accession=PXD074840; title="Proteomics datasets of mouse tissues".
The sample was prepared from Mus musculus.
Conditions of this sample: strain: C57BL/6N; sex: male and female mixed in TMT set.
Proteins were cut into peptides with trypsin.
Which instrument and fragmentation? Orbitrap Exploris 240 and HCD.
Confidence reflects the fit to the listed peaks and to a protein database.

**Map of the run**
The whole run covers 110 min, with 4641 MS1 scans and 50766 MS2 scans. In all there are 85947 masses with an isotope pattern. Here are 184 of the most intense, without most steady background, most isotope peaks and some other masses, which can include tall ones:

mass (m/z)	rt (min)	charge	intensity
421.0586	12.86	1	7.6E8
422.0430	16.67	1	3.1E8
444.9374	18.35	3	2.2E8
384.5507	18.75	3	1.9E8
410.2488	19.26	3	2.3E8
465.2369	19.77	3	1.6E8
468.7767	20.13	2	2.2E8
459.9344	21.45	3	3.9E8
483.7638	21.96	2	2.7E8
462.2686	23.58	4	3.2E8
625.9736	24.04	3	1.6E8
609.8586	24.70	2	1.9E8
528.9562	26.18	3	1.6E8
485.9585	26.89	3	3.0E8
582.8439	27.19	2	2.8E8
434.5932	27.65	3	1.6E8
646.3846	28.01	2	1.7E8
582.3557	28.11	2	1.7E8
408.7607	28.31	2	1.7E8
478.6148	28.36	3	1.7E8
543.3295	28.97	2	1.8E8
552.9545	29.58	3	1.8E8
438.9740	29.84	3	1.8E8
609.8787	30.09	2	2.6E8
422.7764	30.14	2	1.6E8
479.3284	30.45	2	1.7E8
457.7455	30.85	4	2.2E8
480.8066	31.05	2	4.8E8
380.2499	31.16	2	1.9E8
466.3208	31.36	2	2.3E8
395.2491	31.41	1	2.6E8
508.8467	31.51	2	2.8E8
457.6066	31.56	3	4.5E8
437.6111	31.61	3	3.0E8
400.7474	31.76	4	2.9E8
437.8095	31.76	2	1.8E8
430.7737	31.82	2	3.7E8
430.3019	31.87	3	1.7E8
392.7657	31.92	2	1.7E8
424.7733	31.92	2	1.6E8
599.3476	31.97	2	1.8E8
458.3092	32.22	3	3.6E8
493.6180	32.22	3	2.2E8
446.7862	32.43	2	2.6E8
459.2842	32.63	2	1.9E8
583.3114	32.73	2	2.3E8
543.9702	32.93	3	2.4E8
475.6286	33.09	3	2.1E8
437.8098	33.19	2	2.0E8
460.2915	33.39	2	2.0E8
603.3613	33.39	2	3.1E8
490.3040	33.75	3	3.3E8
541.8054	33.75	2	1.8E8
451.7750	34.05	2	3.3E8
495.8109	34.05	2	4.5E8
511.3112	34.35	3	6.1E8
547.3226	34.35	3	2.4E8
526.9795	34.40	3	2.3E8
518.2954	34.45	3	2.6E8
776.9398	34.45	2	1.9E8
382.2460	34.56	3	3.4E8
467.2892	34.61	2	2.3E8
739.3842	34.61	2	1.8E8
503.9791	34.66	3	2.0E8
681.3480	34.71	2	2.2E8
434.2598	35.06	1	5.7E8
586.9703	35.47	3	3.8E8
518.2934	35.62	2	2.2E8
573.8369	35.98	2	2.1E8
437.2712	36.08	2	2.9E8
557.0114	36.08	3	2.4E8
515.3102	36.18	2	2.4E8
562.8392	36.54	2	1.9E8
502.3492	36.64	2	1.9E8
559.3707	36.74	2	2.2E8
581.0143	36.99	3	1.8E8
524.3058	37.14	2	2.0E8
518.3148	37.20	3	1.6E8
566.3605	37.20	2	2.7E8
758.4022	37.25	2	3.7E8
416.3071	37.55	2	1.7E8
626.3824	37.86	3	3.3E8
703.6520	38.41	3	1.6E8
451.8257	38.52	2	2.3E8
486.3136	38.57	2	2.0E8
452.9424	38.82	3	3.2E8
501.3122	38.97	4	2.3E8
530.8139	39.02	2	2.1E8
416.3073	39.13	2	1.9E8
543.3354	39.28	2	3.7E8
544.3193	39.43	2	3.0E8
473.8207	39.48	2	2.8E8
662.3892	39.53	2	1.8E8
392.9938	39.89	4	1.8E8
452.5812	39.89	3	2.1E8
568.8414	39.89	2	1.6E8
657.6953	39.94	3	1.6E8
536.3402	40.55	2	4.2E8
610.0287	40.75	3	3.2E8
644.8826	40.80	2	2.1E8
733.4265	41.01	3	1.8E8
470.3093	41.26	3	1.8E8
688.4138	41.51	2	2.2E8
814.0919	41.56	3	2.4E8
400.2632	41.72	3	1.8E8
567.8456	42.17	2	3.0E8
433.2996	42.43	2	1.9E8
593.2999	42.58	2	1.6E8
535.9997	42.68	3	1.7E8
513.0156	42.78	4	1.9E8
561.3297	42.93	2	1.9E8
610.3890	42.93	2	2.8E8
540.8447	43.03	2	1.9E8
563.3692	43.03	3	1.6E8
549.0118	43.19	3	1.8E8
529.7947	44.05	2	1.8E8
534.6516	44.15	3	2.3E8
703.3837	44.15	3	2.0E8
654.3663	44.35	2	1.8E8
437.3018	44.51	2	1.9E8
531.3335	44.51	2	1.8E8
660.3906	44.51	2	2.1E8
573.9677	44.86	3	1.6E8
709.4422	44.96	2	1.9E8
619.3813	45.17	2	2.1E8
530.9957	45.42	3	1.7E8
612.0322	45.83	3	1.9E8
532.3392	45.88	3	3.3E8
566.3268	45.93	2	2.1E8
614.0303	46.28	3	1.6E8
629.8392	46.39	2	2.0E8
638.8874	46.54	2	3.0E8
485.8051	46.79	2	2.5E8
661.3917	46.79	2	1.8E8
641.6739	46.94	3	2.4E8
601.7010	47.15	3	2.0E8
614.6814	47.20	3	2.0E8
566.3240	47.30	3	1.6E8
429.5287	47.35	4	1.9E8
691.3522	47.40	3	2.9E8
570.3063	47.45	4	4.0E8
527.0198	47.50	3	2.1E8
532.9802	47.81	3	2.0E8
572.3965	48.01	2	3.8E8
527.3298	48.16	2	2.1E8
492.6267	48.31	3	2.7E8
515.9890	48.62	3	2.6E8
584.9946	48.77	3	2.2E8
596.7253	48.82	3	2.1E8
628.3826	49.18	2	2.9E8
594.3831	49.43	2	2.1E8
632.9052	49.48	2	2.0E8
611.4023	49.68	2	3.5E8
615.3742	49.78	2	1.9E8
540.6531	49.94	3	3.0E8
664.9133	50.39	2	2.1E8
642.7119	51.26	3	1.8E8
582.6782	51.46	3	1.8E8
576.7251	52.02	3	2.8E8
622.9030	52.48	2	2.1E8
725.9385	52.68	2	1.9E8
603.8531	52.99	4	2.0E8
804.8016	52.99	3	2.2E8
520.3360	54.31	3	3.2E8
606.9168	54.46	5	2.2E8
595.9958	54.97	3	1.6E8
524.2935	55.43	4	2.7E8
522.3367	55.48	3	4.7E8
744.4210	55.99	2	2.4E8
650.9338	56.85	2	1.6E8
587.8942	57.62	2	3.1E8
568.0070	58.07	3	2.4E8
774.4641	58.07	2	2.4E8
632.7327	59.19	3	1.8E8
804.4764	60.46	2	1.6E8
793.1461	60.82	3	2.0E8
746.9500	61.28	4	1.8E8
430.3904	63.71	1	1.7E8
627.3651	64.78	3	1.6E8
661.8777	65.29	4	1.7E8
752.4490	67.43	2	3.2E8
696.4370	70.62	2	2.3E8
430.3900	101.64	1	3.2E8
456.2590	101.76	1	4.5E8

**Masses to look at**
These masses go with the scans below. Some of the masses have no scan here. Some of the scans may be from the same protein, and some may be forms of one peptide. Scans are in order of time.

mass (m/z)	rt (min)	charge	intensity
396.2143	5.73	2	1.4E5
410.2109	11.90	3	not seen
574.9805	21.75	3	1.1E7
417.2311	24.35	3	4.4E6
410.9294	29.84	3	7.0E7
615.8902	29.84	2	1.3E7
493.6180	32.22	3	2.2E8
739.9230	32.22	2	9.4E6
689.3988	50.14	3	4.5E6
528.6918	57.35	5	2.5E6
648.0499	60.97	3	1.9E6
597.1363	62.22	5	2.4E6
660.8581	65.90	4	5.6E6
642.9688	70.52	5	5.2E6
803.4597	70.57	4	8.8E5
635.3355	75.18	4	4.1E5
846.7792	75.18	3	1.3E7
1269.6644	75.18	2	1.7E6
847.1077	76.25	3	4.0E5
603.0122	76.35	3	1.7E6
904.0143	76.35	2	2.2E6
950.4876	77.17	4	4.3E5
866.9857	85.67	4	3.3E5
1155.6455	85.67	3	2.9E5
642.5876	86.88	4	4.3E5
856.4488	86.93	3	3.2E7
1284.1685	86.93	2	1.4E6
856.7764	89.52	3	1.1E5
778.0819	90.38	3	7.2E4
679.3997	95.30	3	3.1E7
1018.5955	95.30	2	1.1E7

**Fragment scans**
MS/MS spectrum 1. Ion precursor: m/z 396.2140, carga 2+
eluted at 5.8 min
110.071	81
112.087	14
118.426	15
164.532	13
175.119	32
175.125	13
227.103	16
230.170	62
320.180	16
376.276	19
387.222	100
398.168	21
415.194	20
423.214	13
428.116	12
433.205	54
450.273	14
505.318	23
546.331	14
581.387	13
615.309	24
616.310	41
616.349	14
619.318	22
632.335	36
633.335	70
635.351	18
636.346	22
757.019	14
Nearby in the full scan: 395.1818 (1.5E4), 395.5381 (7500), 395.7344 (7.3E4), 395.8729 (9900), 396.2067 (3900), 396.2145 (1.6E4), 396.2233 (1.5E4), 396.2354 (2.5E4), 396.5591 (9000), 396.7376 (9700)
Best hit: not identified

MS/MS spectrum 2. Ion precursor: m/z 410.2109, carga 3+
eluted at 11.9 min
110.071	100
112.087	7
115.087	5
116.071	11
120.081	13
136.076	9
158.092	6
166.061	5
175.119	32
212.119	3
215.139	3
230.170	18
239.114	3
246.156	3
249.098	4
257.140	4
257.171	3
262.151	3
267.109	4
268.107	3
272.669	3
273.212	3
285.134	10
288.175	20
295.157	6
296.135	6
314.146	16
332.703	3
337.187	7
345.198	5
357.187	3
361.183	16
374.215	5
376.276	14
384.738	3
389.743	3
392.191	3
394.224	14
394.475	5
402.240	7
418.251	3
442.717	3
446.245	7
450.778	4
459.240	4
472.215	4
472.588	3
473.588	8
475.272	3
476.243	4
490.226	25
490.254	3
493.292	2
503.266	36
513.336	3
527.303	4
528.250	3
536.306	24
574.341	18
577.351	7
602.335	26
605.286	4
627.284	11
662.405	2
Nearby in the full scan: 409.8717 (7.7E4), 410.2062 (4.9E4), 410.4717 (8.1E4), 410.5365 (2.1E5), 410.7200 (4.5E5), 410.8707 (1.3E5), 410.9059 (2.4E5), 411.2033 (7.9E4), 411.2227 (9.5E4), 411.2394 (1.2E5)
Best hit: [TMT6plex]-DTGVHEGER
P(correct): 90%
From: Ankyrin repeat and IBR domain-containing protein 1 (Ankib1, Q6ZPS6)
Annotated peaks:
ion	m/z
y1	175.119
y3	361.183
y4	490.226
y5	627.284
y5²⁺	314.146
y7²⁺	392.191
y8²⁺	442.717
b1	345.198
b2	446.245
b3	503.266
b4	602.335
y1-NH3	158.092
y4-H2O	472.215
a2	418.251
a3	475.272
a4	574.341
int. HE-CO	239.114
int. HE-H2O	249.098
int. HE	267.109
imm H	110.071
imm R-NH3	112.087
cleaved tag	230.170

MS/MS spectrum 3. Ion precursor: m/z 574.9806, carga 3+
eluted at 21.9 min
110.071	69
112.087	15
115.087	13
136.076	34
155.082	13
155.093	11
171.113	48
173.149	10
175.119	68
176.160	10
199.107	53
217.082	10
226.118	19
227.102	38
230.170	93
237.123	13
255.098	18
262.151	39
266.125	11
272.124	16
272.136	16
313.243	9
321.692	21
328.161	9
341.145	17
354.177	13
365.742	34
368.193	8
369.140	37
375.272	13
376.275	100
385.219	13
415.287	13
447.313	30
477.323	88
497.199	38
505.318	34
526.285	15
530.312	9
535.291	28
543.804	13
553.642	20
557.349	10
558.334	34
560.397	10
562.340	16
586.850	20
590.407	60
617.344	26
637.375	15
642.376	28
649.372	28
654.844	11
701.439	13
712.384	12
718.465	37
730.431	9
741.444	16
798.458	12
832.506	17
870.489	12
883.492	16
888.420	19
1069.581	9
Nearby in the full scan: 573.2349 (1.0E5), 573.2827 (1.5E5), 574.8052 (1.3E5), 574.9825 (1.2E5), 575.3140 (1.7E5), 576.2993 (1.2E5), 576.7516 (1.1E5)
Best hit: SDGK[TMT6plex]ISEQSDAK[TMT6plex]
P(correct): 90%
From: ATP synthase F(1) complex subunit alpha, mitochondrial (Atp5f1a, Q03265)
Annotated peaks:
ion	m/z
y1	376.275
y2	447.313
y3	562.340
y4	649.372
b4	617.344
b5	730.431
cleaved tag	230.170

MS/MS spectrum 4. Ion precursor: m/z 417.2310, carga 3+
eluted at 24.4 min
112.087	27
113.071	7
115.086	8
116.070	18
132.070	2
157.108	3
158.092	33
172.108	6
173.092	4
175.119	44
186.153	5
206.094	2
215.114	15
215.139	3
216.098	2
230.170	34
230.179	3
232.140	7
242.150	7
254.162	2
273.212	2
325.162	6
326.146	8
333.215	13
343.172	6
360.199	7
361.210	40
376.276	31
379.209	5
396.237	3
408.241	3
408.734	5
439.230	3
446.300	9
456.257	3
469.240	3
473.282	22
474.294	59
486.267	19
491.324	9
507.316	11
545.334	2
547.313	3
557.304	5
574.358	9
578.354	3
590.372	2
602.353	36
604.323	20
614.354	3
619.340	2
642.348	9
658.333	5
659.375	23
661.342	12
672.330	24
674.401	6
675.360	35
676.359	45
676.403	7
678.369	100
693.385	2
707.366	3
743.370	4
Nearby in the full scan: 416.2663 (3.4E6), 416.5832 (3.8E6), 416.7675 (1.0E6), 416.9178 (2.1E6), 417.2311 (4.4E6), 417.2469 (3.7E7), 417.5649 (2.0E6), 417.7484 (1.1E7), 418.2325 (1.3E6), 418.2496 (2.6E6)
Best hit: RLTDADAMK[TMT6plex]
P(correct): 98%
From: ATP synthase F(1) complex subunit alpha, mitochondrial (Atp5f1a, Q03265)
Annotated peaks:
ion	m/z
y1	376.276
y2	507.316
y2²⁺	254.162
y3	578.354
y4	693.385
b4	486.267
b5	557.304
b6	672.330
b7	743.370
y4-NH3	676.359
b4-NH3	469.240
imm R-NH3	112.087
cleaved tag	230.170

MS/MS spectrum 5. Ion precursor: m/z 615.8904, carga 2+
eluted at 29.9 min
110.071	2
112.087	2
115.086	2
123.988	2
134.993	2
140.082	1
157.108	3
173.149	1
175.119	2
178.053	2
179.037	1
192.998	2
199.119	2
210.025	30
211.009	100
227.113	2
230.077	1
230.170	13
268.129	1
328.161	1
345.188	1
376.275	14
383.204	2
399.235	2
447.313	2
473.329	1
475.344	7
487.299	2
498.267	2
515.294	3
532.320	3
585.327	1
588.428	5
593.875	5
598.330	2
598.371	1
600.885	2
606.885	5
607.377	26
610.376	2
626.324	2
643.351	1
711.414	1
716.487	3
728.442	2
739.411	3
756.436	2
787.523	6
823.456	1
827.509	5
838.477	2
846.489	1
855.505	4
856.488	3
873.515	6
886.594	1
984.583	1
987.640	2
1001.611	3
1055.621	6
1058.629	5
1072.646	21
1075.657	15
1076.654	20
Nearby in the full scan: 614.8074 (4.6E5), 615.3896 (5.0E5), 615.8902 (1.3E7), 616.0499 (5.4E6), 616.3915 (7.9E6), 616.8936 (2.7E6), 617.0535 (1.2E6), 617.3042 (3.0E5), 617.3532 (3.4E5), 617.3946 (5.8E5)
Best hit: RSTVAQLVK[TMT6plex]
P(correct): 99%
From: ATP synthase F(1) complex subunit alpha, mitochondrial (Atp5f1a, Q03265)
Annotated peaks:
ion	m/z
y1	376.275
y2	475.344
y3	588.428
y4	716.487
y5	787.523
y6	886.594
y7	987.640
b3	345.188
b5	515.294
b6	643.351
b7	756.436
b8	855.505
b2-NH3	227.113
b3-NH3	328.161
b5-NH3	498.267
b6-NH3	626.324
b7-NH3	739.411
b8-NH3	838.477
a5	487.299
a7	728.442
a8	827.509
precursor-H2O²⁺	606.885
precursor-NH3²⁺	607.377
imm R-NH3	112.087
cleaved tag	230.170

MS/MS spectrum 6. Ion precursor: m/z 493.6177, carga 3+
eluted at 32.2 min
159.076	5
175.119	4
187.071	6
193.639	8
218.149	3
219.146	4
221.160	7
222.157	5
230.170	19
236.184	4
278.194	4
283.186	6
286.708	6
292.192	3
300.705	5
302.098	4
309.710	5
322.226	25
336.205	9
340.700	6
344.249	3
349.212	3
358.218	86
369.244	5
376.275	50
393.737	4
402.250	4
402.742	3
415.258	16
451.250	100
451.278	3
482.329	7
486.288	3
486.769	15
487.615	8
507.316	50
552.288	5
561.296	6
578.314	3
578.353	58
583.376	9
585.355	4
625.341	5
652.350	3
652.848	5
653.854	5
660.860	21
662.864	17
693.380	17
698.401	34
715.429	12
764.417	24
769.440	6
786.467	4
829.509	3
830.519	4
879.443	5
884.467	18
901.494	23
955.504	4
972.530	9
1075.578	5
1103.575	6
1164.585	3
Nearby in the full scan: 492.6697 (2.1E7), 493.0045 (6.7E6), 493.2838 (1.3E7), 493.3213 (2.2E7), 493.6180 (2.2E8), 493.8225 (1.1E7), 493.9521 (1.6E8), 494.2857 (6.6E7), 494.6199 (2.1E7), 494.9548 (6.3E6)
Compared with scan 4, this peptide measures about 229.16 Da heavier. Shared peaks include scan 4's y1, y2, y3 and y4. Moved by the same mass: scan 4's b4 to 715.429, b5 to 786.467, b6 to 901.494, b7 to 972.530.
Best hit: [TMT6plex]-RLTDADAMK[TMT6plex]
P(correct): 99%
From: ATP synthase F(1) complex subunit alpha, mitochondrial (Atp5f1a, Q03265)
Annotated peaks:
ion	m/z
y1	376.275
y2	507.316
y3	578.353
y4	693.380
y5	764.417
y6	879.443
b1²⁺	193.639
b3²⁺	300.705
b4	715.429
b4²⁺	358.218
b5	786.467
b5²⁺	393.737
b6	901.494
b6²⁺	451.250
b7	972.530
b7²⁺	486.769
b8	1103.575
b8²⁺	552.288
b2-NH3	482.329
b3-NH3	583.376
b3-NH3²⁺	292.192
b4-NH3	698.401
b4-H2O²⁺	349.212
b5-NH3	769.440
b6-NH3	884.467
b7-NH3	955.504
a8	1075.578
precursor-H2O³⁺	487.615
int. DA-CO	159.076
int. DA	187.071
int. DAD	302.098
cleaved tag	230.170

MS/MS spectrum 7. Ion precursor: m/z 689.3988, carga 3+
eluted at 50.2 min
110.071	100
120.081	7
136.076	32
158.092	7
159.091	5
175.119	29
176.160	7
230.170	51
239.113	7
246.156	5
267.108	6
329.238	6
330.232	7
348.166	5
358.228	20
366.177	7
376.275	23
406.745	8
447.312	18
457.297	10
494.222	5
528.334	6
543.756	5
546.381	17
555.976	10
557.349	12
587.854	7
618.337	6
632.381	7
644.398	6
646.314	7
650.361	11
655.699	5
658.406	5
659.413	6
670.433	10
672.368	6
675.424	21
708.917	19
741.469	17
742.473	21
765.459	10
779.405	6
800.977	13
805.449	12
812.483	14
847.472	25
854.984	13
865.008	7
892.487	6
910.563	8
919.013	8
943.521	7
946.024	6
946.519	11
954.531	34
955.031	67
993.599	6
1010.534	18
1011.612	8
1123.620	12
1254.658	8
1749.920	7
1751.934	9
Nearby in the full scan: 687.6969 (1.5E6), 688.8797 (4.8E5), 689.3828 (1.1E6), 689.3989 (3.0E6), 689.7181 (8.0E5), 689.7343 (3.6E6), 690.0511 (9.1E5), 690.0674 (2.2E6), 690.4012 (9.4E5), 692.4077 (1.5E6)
Best hit: [TMT6plex]-QVAGTMK[TMT6plex]LELAQYR
P(correct): 99%
From: ATP synthase F(1) complex subunit alpha, mitochondrial (Atp5f1a, Q03265)
Annotated peaks:
ion	m/z
y1	175.119
y5	650.361
y6	779.405
y7	892.487
y12²⁺	805.449
y13²⁺	854.984
b1	358.228
b2	457.297
b3	528.334
b7²⁺	587.854
b8²⁺	644.398
b9²⁺	708.917
b10²⁺	765.459
b11²⁺	800.977
b12²⁺	865.008
y1-NH3	158.092
a1	330.232
imm Y	136.076
cleaved tag	230.170

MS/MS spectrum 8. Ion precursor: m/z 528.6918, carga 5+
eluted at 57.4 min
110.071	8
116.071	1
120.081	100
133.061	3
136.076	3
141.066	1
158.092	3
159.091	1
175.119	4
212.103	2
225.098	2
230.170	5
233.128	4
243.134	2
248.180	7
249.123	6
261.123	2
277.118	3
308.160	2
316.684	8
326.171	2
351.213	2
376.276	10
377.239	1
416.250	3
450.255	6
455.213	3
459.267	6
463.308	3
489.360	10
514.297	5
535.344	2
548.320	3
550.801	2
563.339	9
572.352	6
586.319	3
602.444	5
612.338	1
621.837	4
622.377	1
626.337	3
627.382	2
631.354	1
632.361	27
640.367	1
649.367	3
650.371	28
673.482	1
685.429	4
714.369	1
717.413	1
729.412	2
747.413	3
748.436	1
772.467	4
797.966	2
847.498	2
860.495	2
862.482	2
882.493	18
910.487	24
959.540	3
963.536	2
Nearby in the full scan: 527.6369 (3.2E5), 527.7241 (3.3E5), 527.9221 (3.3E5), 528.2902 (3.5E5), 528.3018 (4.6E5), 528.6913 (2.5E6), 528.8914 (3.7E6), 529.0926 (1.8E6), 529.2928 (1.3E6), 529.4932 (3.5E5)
Best hit: [TMT6plex]-FENAFLSHVISQHQSLLGNIR
P(correct): 90%
From: ATP synthase F(1) complex subunit alpha, mitochondrial (Atp5f1a, Q03265)
Annotated peaks:
ion	m/z
y1	175.119
y4	459.267
y5	572.352
y6	685.429
y7	772.467
b1	377.239
y1-NH3	158.092
int. SH	225.098
imm H	110.071
imm F	120.081
cleaved tag	230.170

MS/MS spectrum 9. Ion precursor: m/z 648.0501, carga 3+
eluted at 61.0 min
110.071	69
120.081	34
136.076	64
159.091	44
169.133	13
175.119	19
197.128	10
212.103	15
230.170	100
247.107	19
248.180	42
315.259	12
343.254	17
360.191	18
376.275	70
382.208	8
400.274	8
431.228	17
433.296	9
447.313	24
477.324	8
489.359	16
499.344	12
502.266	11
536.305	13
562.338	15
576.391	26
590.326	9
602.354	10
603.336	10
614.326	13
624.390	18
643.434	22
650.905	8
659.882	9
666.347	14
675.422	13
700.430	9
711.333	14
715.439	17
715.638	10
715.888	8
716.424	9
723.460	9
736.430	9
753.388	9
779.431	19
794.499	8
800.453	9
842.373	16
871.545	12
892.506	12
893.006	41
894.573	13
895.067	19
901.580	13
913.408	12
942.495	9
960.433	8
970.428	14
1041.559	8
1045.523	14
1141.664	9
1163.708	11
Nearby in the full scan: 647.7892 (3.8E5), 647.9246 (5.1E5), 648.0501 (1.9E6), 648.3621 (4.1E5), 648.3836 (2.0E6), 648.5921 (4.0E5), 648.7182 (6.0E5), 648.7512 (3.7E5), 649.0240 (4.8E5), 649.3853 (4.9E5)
Best hit: [TMT6plex]-LYC[Carbamidomethyl]IYVAIGQK[TMT6plex]R
P(correct): 99%
From: ATP synthase F(1) complex subunit alpha, mitochondrial (Atp5f1a, Q03265)
Annotated peaks:
ion	m/z
y1	175.119
y6	901.580
y8	1163.708
y11²⁺	800.453
b1	343.254
b3	666.347
b4	779.431
b5	942.495
b6	1041.559
y4-NH3	700.430
a1	315.259
imm Y	136.076
cleaved tag	230.170

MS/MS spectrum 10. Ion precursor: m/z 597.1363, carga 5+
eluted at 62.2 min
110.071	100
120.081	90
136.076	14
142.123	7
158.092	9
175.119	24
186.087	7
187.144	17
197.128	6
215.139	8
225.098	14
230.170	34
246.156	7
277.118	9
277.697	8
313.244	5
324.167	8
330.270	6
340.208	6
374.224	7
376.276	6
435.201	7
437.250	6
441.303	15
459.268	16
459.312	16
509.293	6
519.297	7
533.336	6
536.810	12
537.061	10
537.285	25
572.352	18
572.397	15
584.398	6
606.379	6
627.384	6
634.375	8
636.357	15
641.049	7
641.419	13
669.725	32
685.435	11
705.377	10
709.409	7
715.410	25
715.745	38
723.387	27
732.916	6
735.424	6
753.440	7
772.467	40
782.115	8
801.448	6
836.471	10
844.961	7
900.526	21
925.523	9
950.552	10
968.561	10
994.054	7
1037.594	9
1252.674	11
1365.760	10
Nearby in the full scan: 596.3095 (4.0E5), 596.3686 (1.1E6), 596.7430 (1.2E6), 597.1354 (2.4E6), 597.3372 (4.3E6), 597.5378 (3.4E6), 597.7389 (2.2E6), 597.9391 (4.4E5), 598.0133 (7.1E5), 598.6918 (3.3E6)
Compared with scan 8, the neutral mass is about 342.22 Da heavier. Shared peaks include scan 8's y1, y4, y5, y6 and y7.
Best hit: ITK[TMT6plex]FENAFLSHVISQHQSLLGNIR
P(correct): 99%
From: ATP synthase F(1) complex subunit alpha, mitochondrial (Atp5f1a, Q03265)
Annotated peaks:
ion	m/z
y1	175.119
y4	459.268
y5	572.352
y6	685.435
y7	772.467
y8	900.526
y9	1037.594
y9²⁺	519.297
y11	1252.674
y12	1365.760
y13²⁺	732.916
y14²⁺	801.448
y15²⁺	844.961
b2	215.139
b3	572.397
y1-NH3	158.092
b2-H2O	197.128
b3-H2O²⁺	277.697
a2	187.144
int. NA	186.087
int. SH	225.098
int. FE	277.118
int. SHV	324.167
int. LSHV	437.250
int. TK[TMT6plex]-H2O	441.303
int. TK[TMT6plex]	459.312
int. TK[TMT6plex]F	606.379
int. K[TMT6plex]FE	634.375
int. TK[TMT6plex]FE	735.424
imm H	110.071
imm F	120.081
cleaved tag	230.170

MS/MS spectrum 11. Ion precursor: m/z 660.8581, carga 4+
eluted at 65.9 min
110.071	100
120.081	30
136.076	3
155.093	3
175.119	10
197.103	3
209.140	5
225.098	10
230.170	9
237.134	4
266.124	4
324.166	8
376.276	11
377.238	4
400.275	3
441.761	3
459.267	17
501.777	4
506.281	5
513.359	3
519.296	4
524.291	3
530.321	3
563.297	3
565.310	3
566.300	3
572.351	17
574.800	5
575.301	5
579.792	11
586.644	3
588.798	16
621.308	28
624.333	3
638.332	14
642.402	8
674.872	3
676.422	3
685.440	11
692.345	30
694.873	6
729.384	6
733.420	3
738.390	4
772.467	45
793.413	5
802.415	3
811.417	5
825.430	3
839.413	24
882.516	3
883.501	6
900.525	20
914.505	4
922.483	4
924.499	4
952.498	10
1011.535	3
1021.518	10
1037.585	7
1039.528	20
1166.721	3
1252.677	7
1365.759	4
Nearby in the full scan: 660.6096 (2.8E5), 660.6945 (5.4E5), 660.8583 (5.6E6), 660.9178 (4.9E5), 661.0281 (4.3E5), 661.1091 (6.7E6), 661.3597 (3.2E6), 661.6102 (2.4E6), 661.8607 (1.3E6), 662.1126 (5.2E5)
Compared with scan 8, the neutral mass is about 0.98 Da heavier. Recurring here: that scan's b1, y1, y4, y5, y6 and y7.
Best hit: [TMT6plex]-FEN[Deamidated]AFLSHVISQHQSLLGNIR
P(correct): 99%
From: ATP synthase F(1) complex subunit alpha, mitochondrial (Atp5f1a, Q03265)
Annotated peaks:
ion	m/z
y1	175.119
y4	459.267
y5	572.351
y6	685.440
y7	772.467
y8	900.525
y9	1037.585
y9²⁺	519.296
y11	1252.677
y12	1365.759
b1	377.238
b2	506.281
b3	621.308
b4	692.345
b5	839.413
b6	952.498
b7	1039.528
b8²⁺	588.798
b9²⁺	638.332
b10²⁺	694.873
b11²⁺	738.390
b12²⁺	802.415
y8-H2O	882.516
y8-NH3	883.501
y8-H2O²⁺	441.761
y12-NH3²⁺	674.872
b7-H2O	1021.518
b8-H2O²⁺	579.792
b11-H2O²⁺	729.384
b12-H2O²⁺	793.413
a5	811.417
a6	924.499
a7	1011.535
int. SH-CO	197.103
int. HV-CO	209.140
int. SH	225.098
int. HV	237.134
int. QH	266.124
int. SHV	324.166
imm H	110.071
imm F	120.081
cleaved tag	230.170

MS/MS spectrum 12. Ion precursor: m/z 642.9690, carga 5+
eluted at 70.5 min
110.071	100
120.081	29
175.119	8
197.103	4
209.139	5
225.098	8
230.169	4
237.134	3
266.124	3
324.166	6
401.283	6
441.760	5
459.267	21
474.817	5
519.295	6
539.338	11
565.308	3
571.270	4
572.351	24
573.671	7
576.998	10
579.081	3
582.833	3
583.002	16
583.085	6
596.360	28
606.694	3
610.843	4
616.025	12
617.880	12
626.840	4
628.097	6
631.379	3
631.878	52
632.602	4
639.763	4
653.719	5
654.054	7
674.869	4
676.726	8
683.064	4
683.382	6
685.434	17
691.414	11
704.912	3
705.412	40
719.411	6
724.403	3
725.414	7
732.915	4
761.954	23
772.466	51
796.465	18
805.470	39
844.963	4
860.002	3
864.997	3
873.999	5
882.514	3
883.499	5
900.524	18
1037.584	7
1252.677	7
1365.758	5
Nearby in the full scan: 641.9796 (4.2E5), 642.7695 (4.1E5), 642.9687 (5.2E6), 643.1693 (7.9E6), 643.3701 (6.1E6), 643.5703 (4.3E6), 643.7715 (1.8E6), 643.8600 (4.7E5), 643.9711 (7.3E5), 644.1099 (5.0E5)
Compared with scan 10, the neutral mass is about 229.16 Da heavier. The peaks in common include scan 10's y7, y8, y9, y9²⁺, y11, y12, y13²⁺ and y15²⁺.
Best hit: [TMT6plex]-ITK[TMT6plex]FENAFLSHVISQHQSLLGNIR
P(correct): 99%
From: ATP synthase F(1) complex subunit alpha, mitochondrial (Atp5f1a, Q03265)
Annotated peaks:
ion	m/z
y1	175.119
y4	459.267
y5	572.351
y6	685.434
y7	772.466
y8	900.524
y9	1037.584
y9²⁺	519.295
y11	1252.677
y11²⁺	626.840
y12	1365.758
y12²⁺	683.382
y13²⁺	732.915
y15²⁺	844.963
b3²⁺	401.283
b4²⁺	474.817
b5²⁺	539.338
b6²⁺	596.360
b7²⁺	631.878
b8²⁺	705.412
b9²⁺	761.954
b10²⁺	805.470
b11²⁺	873.999
b11³⁺	583.002
b12³⁺	616.025
b13³⁺	653.719
b15³⁺	725.414
y8-H2O	882.514
y8-NH3	883.499
y8-H2O²⁺	441.760
y12-NH3²⁺	674.869
y13-NH3²⁺	724.403
b10-H2O²⁺	796.465
b11-H2O²⁺	864.997
int. SH-CO	197.103
int. HV-CO	209.139
int. SH	225.098
int. HV	237.134
int. QH	266.124
int. SHV	324.166
imm H	110.071
imm F	120.081
cleaved tag	230.169
b13³⁺ 13C	654.054

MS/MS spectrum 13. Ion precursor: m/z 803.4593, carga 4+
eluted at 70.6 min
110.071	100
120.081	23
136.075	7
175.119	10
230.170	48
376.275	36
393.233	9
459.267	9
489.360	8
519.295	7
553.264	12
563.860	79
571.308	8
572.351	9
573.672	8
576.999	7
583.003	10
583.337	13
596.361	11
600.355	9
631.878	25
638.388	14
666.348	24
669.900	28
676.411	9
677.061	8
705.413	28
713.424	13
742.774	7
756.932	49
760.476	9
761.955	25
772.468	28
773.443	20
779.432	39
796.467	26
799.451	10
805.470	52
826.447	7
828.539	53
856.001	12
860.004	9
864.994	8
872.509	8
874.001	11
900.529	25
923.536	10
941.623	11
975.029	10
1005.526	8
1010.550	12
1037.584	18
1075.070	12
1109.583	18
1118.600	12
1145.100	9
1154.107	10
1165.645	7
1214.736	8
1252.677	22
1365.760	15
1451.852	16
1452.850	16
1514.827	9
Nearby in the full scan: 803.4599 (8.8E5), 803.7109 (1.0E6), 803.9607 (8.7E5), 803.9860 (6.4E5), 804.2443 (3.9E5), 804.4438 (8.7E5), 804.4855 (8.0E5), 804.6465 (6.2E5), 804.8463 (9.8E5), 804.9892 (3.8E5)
Same neutral mass as scan 12, at another charge and at about the same time. Shared peaks include that scan's y4, y5, y7, y8, y9, y9²⁺, y11 and y12.
Best hit: [TMT6plex]-ITK[TMT6plex]FENAFLSHVISQHQSLLGNIR
P(correct): 99%
From: ATP synthase F(1) complex subunit alpha, mitochondrial (Atp5f1a, Q03265)
Annotated peaks:
ion	m/z
y1	175.119
y4	459.267
y5	572.351
y7	772.468
y8	900.529
y9	1037.584
y9²⁺	519.295
y10	1165.645
y11	1252.677
y12	1365.760
y18²⁺	1010.550
b6²⁺	596.361
b7²⁺	631.878
b8²⁺	705.413
b9²⁺	761.955
b10²⁺	805.470
b11²⁺	874.001
b11³⁺	583.003
b12²⁺	923.536
b10-H2O²⁺	796.467
b11-H2O²⁺	864.994
imm H	110.071
imm F	120.081
cleaved tag	230.170
b11³⁺ 13C	583.337
Probable co-eluting peptide: [TMT6plex]-YC[Carbamidomethyl]LLPEILK[TMT6plex] (2+, m/z 803.98): y1 376.275, y2 489.360, b2 553.264, b3 666.348, b4 779.432, y5 828.539, y6 941.623, b6 1005.526, y8 1214.736

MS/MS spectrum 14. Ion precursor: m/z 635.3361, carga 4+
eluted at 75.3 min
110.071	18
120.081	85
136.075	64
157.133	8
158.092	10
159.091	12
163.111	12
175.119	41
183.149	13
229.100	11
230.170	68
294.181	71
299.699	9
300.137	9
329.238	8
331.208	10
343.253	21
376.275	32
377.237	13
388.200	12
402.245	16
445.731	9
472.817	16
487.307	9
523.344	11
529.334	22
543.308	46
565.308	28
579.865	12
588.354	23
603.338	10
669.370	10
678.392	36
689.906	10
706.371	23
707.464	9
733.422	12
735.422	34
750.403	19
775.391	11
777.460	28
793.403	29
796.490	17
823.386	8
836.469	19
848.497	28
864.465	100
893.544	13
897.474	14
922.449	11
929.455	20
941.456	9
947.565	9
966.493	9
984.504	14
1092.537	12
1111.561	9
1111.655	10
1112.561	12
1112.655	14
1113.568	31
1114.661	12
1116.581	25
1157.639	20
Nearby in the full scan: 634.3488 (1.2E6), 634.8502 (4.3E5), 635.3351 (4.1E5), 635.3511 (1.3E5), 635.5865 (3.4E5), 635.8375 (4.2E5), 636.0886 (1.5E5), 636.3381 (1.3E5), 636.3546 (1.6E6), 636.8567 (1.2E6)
Best hit: [TMT6plex]-QGQYSPMAIEEQVAVIYAGVR
P(correct): 99%
From: ATP synthase F(1) complex subunit alpha, mitochondrial (Atp5f1a, Q03265)
Annotated peaks:
ion	m/z
y1	175.119
y3	331.208
y4	402.245
y5	565.308
y6	678.392
y7	777.460
y8	848.497
y9	947.565
b3	543.308
b4	706.371
b5	793.403
b8	1092.537
y1-NH3	158.092
y16-H2O²⁺	864.465
b5-H2O	775.391
int. PMA	300.137
imm Y	136.075
cleaved tag	230.170

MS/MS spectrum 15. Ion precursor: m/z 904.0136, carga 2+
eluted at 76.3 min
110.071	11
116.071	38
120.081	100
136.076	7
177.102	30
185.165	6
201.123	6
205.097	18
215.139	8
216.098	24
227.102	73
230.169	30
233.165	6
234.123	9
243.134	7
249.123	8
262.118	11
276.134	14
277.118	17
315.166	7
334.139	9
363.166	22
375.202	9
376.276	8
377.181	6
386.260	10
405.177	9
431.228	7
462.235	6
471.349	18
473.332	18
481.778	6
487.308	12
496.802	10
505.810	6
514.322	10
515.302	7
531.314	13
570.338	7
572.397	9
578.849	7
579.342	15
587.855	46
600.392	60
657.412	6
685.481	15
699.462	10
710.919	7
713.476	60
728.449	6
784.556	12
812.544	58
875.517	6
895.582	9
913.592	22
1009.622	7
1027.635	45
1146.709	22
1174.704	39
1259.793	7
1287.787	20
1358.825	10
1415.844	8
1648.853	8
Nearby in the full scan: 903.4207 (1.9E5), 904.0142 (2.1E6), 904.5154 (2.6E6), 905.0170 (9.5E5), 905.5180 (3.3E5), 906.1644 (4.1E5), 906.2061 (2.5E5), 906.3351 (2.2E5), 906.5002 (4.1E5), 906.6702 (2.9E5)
Best hit: LK[TMT6plex]EIVTNFLAGFEP
P(correct): 99%
From: ATP synthase F(1) complex subunit alpha, mitochondrial (Atp5f1a, Q03265)
Annotated peaks:
ion	m/z
y1	116.071
b2	471.349
b3	600.392
b4	713.476
b5	812.544
b6	913.592
b7	1027.635
b7²⁺	514.322
b8	1174.704
b8²⁺	587.855
b9	1287.787
b10	1358.825
b11	1415.844
y2-H2O	227.102
b6-H2O	895.582
b7-H2O	1009.622
b7-NH3²⁺	505.810
b8-H2O²⁺	578.849
b8-NH3²⁺	579.342
a3	572.397
a4	685.481
a8	1146.709
a9	1259.793
int. GF-CO	177.102
int. VT	201.123
int. GF	205.097
int. EI-CO	215.139
int. TN	216.098
int. NF-CO	234.123
int. EI	243.134
int. FE-CO	249.123
int. NF	262.118
int. AGF	276.134
int. FE	277.118
int. VTN	315.166
int. GFE	334.139
int. TNF	363.166
int. NFL	375.202
int. AGFE	405.177
int. VTNF	462.235
int. K[TMT6plex]E	487.308
int. K[TMT6plex]EIV	699.462
imm F	120.081
cleaved tag	230.169

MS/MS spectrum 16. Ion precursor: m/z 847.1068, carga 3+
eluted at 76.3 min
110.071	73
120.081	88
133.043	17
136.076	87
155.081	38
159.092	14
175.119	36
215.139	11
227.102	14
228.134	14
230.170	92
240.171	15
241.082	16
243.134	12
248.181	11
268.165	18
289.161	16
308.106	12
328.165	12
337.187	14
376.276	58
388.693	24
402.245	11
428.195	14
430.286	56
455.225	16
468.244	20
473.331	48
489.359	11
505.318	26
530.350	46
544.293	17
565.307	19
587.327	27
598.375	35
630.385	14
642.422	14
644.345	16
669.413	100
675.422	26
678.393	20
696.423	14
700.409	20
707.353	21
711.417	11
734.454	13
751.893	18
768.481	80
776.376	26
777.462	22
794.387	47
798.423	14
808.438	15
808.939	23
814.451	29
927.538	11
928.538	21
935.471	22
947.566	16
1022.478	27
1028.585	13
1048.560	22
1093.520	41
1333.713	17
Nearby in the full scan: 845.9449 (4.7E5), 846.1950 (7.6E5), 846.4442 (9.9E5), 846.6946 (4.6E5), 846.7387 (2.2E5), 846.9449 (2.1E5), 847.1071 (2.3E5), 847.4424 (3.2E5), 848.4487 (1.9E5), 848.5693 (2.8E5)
Compared with scan 14, this peptide measures about 0.98 Da heavier. Shared peaks include that scan's y1, y4, y5, y6, y7 and y9. Moved by the same mass: that scan's b3 to 544.293, b4 to 707.353, b5 to 794.387, b8 to 1093.520.
Best hit: [TMT6plex]-Q[Deamidated]GQYSPMAIEEQVAVIYAGVR
P(correct): 90%
Other contenders: [TMT6plex]-QGQ[Deamidated]YSPMAIEEQVAVIYAGVR 10%
From: ATP synthase F(1) complex subunit alpha, mitochondrial (Atp5f1a, Q03265)
Annotated peaks (top candidate):
ion	m/z
y1	175.119
y4	402.245
y5	565.307
y6	678.393
y7	777.462
y9	947.566
y12	1333.713
b3	544.293
b4	707.353
b5	794.387
b7	1022.478
b8	1093.520
b5-H2O	776.376
int. AGV	228.134
imm Y	136.076
cleaved tag	230.170

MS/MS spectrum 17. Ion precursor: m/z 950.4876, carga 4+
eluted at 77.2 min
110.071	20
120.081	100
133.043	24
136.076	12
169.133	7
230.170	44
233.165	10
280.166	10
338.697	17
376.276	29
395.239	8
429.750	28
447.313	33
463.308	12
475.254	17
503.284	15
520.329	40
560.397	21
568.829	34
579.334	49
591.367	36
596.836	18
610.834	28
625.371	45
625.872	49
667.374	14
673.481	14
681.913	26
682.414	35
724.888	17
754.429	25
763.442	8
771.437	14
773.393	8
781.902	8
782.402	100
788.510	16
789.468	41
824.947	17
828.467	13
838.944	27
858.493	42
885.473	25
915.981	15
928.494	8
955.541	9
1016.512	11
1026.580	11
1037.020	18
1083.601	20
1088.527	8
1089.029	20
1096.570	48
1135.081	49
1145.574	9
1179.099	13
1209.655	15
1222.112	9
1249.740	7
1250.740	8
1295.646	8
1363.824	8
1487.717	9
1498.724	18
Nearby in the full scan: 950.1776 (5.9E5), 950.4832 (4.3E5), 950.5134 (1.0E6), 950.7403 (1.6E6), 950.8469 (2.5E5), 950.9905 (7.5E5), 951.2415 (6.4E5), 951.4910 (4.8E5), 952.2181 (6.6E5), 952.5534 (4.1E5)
Best hit: [TMT6plex]-VSYPLC[Carbamidomethyl]FIFSSPVGC[Carbamidomethyl]K[TMT6plex]PEQQMMYAGSK[TMT6plex]
P(correct): 99%
From: Glia maturation factor beta (Gmfb, Q9CQI3) (or a close relative)
Annotated peaks:
ion	m/z
y1	376.276
y2	463.308
y3	520.329
y4	591.367
y5	754.429
y6	885.473
y7	1016.512
y11	1498.724
y12²⁺	928.494
y14²⁺	1037.020
y16²⁺	1135.081
y18²⁺	1222.112
y19²⁺	1295.646
b3	579.334
b5	789.468
b7	1096.570
b8	1209.655
int. PVGC[Carbamidomethyl]K[TMT6plex]	771.437
imm F	120.081
imm C(cam)	133.043
imm Y	136.076
cleaved tag	230.170
Probable co-eluting peptide: [TMT6plex]-AK[TMT6plex]YWELIYEDC[Carbamidomethyl]MDLIAK[TMT6plex] (3+, m/z 950.18): y2 447.313, y3 560.397, y4 673.481, y5 788.510, b6 1249.740

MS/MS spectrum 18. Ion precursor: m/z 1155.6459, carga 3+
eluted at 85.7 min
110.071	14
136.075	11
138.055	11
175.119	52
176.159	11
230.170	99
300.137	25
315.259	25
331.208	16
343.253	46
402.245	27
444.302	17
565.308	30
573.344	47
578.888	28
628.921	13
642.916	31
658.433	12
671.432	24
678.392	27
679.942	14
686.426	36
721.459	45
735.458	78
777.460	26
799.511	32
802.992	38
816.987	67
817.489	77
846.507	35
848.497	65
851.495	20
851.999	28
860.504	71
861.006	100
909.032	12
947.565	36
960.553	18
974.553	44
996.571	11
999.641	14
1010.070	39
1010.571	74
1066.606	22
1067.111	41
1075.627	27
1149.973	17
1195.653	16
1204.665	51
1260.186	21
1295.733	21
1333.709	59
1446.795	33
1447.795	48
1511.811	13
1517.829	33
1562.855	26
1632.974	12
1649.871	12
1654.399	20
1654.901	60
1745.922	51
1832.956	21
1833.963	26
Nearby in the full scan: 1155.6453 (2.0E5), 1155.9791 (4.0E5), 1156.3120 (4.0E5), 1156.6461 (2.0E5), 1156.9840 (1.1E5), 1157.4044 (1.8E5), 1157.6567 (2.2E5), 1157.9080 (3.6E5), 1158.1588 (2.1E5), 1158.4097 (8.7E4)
Relative to scan 14, this peptide measures about 926.60 Da heavier. The peaks in common include scan 14's y1, y3, y4, y5, y6, y7, y8 and y9. Moved by the same mass: that scan's b4 to 1632.974 (b10 here).
Best hit: [TMT6plex]-LTELLK[TMT6plex]QGQYSPMAIEEQVAVIYAGVR
P(correct): 99%
From: ATP synthase F(1) complex subunit alpha, mitochondrial (Atp5f1a, Q03265)
Annotated peaks:
ion	m/z
y1	175.119
y3	331.208
y4	402.245
y5	565.308
y6	678.392
y7	777.460
y8	848.497
y9	947.565
y10	1075.627
y11	1204.665
y12	1333.709
y13	1446.795
y14	1517.829
y16	1745.922
y17	1832.956
b1	343.253
b2	444.302
b3	573.344
b4	686.426
b5	799.511
b6²⁺	578.888
b7²⁺	642.916
b8²⁺	671.432
b9²⁺	735.458
b10	1632.974
b10²⁺	816.987
b11²⁺	860.504
b12²⁺	909.032
b13²⁺	974.553
b14²⁺	1010.070
b15²⁺	1066.606
b17²⁺	1195.653
b11-H2O²⁺	851.495
a1	315.259
a4	658.433
precursor-NH3³⁺	1149.973
int. PMA	300.137
imm Y	136.075
cleaved tag	230.170
b10²⁺ 13C	817.489
b11-H2O²⁺ 13C	851.999
b11²⁺ 13C	861.006
b14²⁺ 13C	1010.571
b15²⁺ 13C	1067.111
y13 13C	1447.795
y17 13C	1833.963

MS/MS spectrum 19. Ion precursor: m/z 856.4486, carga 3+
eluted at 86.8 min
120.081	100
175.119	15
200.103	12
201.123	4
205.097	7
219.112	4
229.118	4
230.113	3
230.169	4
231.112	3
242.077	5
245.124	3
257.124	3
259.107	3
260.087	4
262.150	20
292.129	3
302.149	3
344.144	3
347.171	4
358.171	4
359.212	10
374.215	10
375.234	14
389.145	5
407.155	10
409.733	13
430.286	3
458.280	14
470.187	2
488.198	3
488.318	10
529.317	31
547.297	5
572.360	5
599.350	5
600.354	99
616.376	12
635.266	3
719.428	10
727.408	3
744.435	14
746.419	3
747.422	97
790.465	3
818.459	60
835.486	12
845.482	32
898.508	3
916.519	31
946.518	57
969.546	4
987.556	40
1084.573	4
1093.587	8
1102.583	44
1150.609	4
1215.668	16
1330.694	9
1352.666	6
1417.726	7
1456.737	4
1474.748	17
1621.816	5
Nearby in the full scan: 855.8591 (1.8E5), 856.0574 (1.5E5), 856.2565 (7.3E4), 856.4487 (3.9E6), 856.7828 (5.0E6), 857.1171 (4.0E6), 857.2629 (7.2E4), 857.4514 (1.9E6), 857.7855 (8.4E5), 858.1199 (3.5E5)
Best hit: [TMT6plex]-EVAAFAQFGSDLDAATQQLLSR
P(correct): 99%
From: ATP synthase F(1) complex subunit alpha, mitochondrial (Atp5f1a, Q03265)
Annotated peaks:
ion	m/z
y1	175.119
y2	262.150
y3	375.234
y4	488.318
y5	616.376
y6	744.435
y7	845.482
y8	916.519
y9	987.556
y10	1102.583
y11	1215.668
y12	1330.694
y13	1417.726
y14	1474.748
y15	1621.816
b1	359.212
b2	458.280
b3	529.317
b4	600.354
b5	747.422
b6	818.459
b7	946.518
b8	1093.587
b9	1150.609
b11	1352.666
y2-NH3	245.124
y5-NH3	599.350
y6-NH3	727.408
y8-H2O	898.508
y9-H2O	969.546
y10-H2O	1084.573
y14-H2O	1456.737
a2	430.286
a4	572.360
a5	719.428
a6	790.465
int. AQ	200.103
int. LS	201.123
int. FG	205.097
int. AF	219.112
int. DL	229.118
int. TQ	230.113
int. GSD-H2O	242.077
int. QQ	257.124
int. GSD	260.087
int. FGS	292.129
int. DLD	344.144
int. FAQ	347.171
int. TQQ	358.171
int. FGSD	407.155
imm F	120.081
cleaved tag	230.169

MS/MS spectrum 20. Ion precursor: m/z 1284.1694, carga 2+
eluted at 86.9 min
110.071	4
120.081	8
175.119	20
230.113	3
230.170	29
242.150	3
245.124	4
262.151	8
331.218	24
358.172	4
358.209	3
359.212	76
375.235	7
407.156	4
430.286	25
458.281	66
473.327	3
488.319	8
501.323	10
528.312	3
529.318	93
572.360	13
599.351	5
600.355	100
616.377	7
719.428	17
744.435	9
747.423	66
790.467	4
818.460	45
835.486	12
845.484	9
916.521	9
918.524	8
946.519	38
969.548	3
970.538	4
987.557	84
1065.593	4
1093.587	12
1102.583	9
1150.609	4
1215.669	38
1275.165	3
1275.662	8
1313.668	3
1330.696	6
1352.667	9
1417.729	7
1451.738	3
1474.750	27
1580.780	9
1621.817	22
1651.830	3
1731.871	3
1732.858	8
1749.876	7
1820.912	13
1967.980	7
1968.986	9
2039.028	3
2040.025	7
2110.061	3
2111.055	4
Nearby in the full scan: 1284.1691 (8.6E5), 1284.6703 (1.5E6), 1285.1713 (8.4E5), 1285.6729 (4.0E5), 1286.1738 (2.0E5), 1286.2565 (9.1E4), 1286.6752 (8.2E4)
Same neutral mass as scan 19, in a different charge state and at about the same time. The peaks in common include scan 19's y8, y9, y10, y11, y12, y13, y14 and y15.
Best hit: [TMT6plex]-EVAAFAQFGSDLDAATQQLLSR
P(correct): 99%
From: ATP synthase F(1) complex subunit alpha, mitochondrial (Atp5f1a, Q03265)
Annotated peaks:
ion	m/z
y1	175.119
y2	262.151
y3	375.235
y4	488.319
y5	616.377
y6	744.435
y7	845.484
y8	916.521
y9	987.557
y10	1102.583
y11	1215.669
y12	1330.696
y13	1417.729
y14	1474.750
y15	1621.817
y16	1749.876
y17	1820.912
y18	1967.980
y19	2039.028
y20	2110.061
b1	359.212
b2	458.281
b3	529.318
b4	600.355
b5	747.423
b6	818.460
b7	946.519
b8	1093.587
b9	1150.609
b11	1352.667
b13	1580.780
y2-NH3	245.124
y3-NH3	358.209
y5-NH3	599.351
y9-H2O	969.548
y9-NH3	970.538
y12-NH3	1313.668
y16-H2O	1731.871
y16-NH3	1732.858
a1	331.218
a2	430.286
a3	501.323
a4	572.360
a5	719.428
a6	790.467
a7	918.524
a8	1065.593
precursor-H2O²⁺	1275.165
precursor-NH3²⁺	1275.662
int. TQ	230.113
int. QL	242.150
int. TQQ	358.172
int. FGSD	407.156
imm F	120.081
cleaved tag	230.170
y18 13C	1968.986
y19 13C	2040.025
y20 13C	2111.055

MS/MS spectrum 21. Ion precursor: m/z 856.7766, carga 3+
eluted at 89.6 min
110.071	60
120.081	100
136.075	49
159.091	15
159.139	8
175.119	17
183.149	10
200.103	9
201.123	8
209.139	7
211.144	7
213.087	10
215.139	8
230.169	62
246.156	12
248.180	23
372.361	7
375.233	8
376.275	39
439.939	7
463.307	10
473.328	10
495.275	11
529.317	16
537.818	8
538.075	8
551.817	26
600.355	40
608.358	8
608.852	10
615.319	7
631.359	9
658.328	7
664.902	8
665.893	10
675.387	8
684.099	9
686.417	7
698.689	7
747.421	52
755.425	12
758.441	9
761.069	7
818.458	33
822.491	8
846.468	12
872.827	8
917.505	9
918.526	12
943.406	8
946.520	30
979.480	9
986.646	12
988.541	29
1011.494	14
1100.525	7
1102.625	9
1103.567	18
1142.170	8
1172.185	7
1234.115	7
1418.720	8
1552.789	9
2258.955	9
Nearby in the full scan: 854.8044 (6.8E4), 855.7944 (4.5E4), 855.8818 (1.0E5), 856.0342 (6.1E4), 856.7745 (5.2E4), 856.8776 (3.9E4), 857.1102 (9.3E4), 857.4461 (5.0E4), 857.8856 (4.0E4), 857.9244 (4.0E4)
Relative to scan 20, this peptide measures about 0.98 Da heavier. Recurring here: that scan's b3, b4, b5, b6, b7, y1 and y3. Moved by the same mass: that scan's y7 to 846.468, y8 to 917.505, y9 to 988.541, y10 to 1103.567, y13 to 1418.720.
Best hit: [TMT6plex]-EVAAFAQFGSDLDAATQQ[Deamidated]LLSR
P(correct): 50%
Other contenders: [TMT6plex]-EVAAFAQFGSDLDAATQ[Deamidated]QLLSR 45%
From: ATP synthase F(1) complex subunit alpha, mitochondrial (Atp5f1a, Q03265)
Annotated peaks (top candidate):
ion	m/z
y1	175.119
y3	375.233
y7	846.468
y8	917.505
y9	988.541
y10	1103.567
y13	1418.720
b3	529.317
b4	600.355
b5	747.421
b6	818.458
b7	946.520
y19-H2O²⁺	1011.494
a7	918.526
imm F	120.081
cleaved tag	230.169

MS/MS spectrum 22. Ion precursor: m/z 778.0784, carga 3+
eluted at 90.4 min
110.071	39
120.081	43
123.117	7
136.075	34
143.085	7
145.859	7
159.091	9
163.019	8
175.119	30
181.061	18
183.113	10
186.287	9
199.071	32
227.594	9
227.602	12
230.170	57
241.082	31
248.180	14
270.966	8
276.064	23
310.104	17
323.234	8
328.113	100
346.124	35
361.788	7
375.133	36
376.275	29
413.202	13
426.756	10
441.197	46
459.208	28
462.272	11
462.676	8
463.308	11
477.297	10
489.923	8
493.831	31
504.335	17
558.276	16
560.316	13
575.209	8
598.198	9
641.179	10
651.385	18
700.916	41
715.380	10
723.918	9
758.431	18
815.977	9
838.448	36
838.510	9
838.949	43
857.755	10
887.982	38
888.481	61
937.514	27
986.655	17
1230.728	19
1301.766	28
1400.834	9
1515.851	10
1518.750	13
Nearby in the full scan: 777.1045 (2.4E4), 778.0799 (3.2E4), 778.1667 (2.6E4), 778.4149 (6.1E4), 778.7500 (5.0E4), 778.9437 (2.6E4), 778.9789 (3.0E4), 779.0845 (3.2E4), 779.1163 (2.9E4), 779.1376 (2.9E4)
Best hit: [Acetyl]-SESLVVC[Carbamidomethyl]DVAEDLVEK[TMT6plex]LR
P(correct): 99%
From: Glia maturation factor beta (Gmfb, Q9CQI3)
Annotated peaks:
ion	m/z
y1	175.119
y3²⁺	323.234
y6	986.655
y6²⁺	493.831
y8	1230.728
y9	1301.766
y9²⁺	651.385
y10	1400.834
y10²⁺	700.916
y11	1515.851
y11²⁺	758.431
y12²⁺	838.448
y13²⁺	887.982
y14²⁺	937.514
b3	346.124
b4	459.208
b5	558.276
b2-H2O	241.082
b3-H2O	328.113
b4-H2O	441.197
int. C[Carbamidomethyl]D	276.064
int. VC[Carbamidomethyl]D	375.133
cleaved tag	230.170
y12²⁺ 13C	838.949
y13²⁺ 13C	888.481

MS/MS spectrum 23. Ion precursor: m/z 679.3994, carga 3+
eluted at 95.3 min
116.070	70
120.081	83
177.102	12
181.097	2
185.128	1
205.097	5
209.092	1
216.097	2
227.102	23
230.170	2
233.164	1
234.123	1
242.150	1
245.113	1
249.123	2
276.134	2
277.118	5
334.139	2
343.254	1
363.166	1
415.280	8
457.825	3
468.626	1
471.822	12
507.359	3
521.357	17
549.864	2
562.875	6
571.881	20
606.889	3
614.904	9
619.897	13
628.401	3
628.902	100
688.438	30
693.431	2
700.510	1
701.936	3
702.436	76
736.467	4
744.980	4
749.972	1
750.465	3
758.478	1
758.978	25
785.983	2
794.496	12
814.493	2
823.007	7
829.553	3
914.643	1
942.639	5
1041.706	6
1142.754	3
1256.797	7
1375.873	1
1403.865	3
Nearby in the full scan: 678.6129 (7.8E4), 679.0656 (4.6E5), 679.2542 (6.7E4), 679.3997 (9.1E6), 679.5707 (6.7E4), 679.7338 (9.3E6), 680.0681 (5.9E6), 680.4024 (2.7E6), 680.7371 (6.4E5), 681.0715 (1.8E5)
Against scan 15, the neutral mass is about 229.16 Da heavier. The peaks in common include that scan's y1. Shifted by that mass: that scan's b2 to 700.510, b3 to 829.553, b4 to 942.639, b5 to 1041.706, b6 to 1142.754.
Best hit: [TMT6plex]-LK[TMT6plex]EIVTNFLAGFEP
P(correct): 99%
From: ATP synthase F(1) complex subunit alpha, mitochondrial (Atp5f1a, Q03265)
Annotated peaks:
ion	m/z
y1	116.070
y2	245.113
b1	343.254
b2	700.510
b3	829.553
b3²⁺	415.280
b4	942.639
b4²⁺	471.822
b5	1041.706
b5²⁺	521.357
b6	1142.754
b6²⁺	571.881
b7	1256.797
b7²⁺	628.902
b8	1403.865
b8²⁺	702.436
b9²⁺	758.978
b10²⁺	794.496
b11²⁺	823.007
y2-H2O	227.102
b6-H2O²⁺	562.875
b7-H2O²⁺	619.897
b8-H2O²⁺	693.431
b9-H2O²⁺	749.972
b9-NH3²⁺	750.465
b10-NH3²⁺	785.983
b11-NH3²⁺	814.493
a4	914.643
a8	1375.873
int. GF-CO	177.102
int. LA	185.128
int. GF	205.097
int. TN	216.097
int. LAG	242.150
int. FE-CO	249.123
int. AGF	276.134
int. FE	277.118
int. GFE	334.139
int. TNF	363.166
imm F	120.081
cleaved tag	230.170

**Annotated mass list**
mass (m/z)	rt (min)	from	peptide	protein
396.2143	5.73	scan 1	unassigned	-
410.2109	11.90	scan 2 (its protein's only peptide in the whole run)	[TMT6plex]-DTGVHEGER	Ankib1 (rests on one peptide)
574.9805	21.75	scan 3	SDGK[TMT6plex]ISEQSDAK[TMT6plex]	Atp5f1a
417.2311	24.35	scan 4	RLTDADAMK[TMT6plex]	Atp5f1a
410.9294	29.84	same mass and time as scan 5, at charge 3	RSTVAQLVK[TMT6plex]	Atp5f1a
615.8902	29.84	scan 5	RSTVAQLVK[TMT6plex]	Atp5f1a
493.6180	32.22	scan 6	[TMT6plex]-RLTDADAMK[TMT6plex]	Atp5f1a
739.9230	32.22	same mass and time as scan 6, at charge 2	[TMT6plex]-RLTDADAMK[TMT6plex]	Atp5f1a
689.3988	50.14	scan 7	[TMT6plex]-QVAGTMK[TMT6plex]LELAQYR	Atp5f1a
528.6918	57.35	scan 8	[TMT6plex]-FENAFLSHVISQHQSLLGNIR	Atp5f1a
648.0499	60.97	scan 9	[TMT6plex]-LYC[Carbamidomethyl]IYVAIGQK[TMT6plex]R	Atp5f1a
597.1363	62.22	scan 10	ITK[TMT6plex]FENAFLSHVISQHQSLLGNIR	Atp5f1a
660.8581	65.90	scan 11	[TMT6plex]-FEN[Deamidated]AFLSHVISQHQSLLGNIR	Atp5f1a
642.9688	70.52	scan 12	[TMT6plex]-ITK[TMT6plex]FENAFLSHVISQHQSLLGNIR	Atp5f1a
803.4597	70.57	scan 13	[TMT6plex]-ITK[TMT6plex]FENAFLSHVISQHQSLLGNIR	Atp5f1a
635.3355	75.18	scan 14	[TMT6plex]-QGQYSPMAIEEQVAVIYAGVR	Atp5f1a
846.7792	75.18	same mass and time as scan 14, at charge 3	[TMT6plex]-QGQYSPMAIEEQVAVIYAGVR	Atp5f1a
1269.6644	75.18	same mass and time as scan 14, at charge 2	[TMT6plex]-QGQYSPMAIEEQVAVIYAGVR	Atp5f1a
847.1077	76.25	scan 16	[TMT6plex]-Q[Deamidated]GQYSPMAIEEQVAVIYAGVR (site uncertain)	Atp5f1a
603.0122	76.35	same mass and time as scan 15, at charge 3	LK[TMT6plex]EIVTNFLAGFEP	Atp5f1a
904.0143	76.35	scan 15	LK[TMT6plex]EIVTNFLAGFEP	Atp5f1a
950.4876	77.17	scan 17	[TMT6plex]-VSYPLC[Carbamidomethyl]FIFSSPVGC[Carbamidomethyl]K[TMT6plex]PEQQMMYAGSK[TMT6plex]	Gmfb (or a close relative)
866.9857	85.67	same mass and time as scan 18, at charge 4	[TMT6plex]-LTELLK[TMT6plex]QGQYSPMAIEEQVAVIYAGVR	Atp5f1a
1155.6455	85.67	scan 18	[TMT6plex]-LTELLK[TMT6plex]QGQYSPMAIEEQVAVIYAGVR	Atp5f1a
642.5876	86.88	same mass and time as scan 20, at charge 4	[TMT6plex]-EVAAFAQFGSDLDAATQQLLSR	Atp5f1a
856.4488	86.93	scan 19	[TMT6plex]-EVAAFAQFGSDLDAATQQLLSR	Atp5f1a
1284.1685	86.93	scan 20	[TMT6plex]-EVAAFAQFGSDLDAATQQLLSR	Atp5f1a
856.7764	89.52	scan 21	[TMT6plex]-EVAAFAQFGSDLDAATQQ[Deamidated]LLSR (site uncertain)	Atp5f1a
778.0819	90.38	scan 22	[Acetyl]-SESLVVC[Carbamidomethyl]DVAEDLVEK[TMT6plex]LR	Gmfb
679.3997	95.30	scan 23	[TMT6plex]-LK[TMT6plex]EIVTNFLAGFEP	Atp5f1a
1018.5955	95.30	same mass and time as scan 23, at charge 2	[TMT6plex]-LK[TMT6plex]EIVTNFLAGFEP	Atp5f1a

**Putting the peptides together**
- Scans 3, 4, 5, 6, 7, 8, 9, 10, 11, 12, 13, 14, 15, 16, 18, 19, 20, 21 and 23: 11 peptides of ATP synthase F(1) complex subunit alpha, mitochondrial (Atp5f1a, Q03265). These scans cover residues 242-270, 428-463, 467-493 and 504-553 of its 553 residues.
- Scans 17 and 22: 2 peptides of Glia maturation factor beta (Gmfb, Q9CQI3). These scans cover residues 2-19 and 82-108 of its 142 residues. 1 of the peptides could also come from a close relative.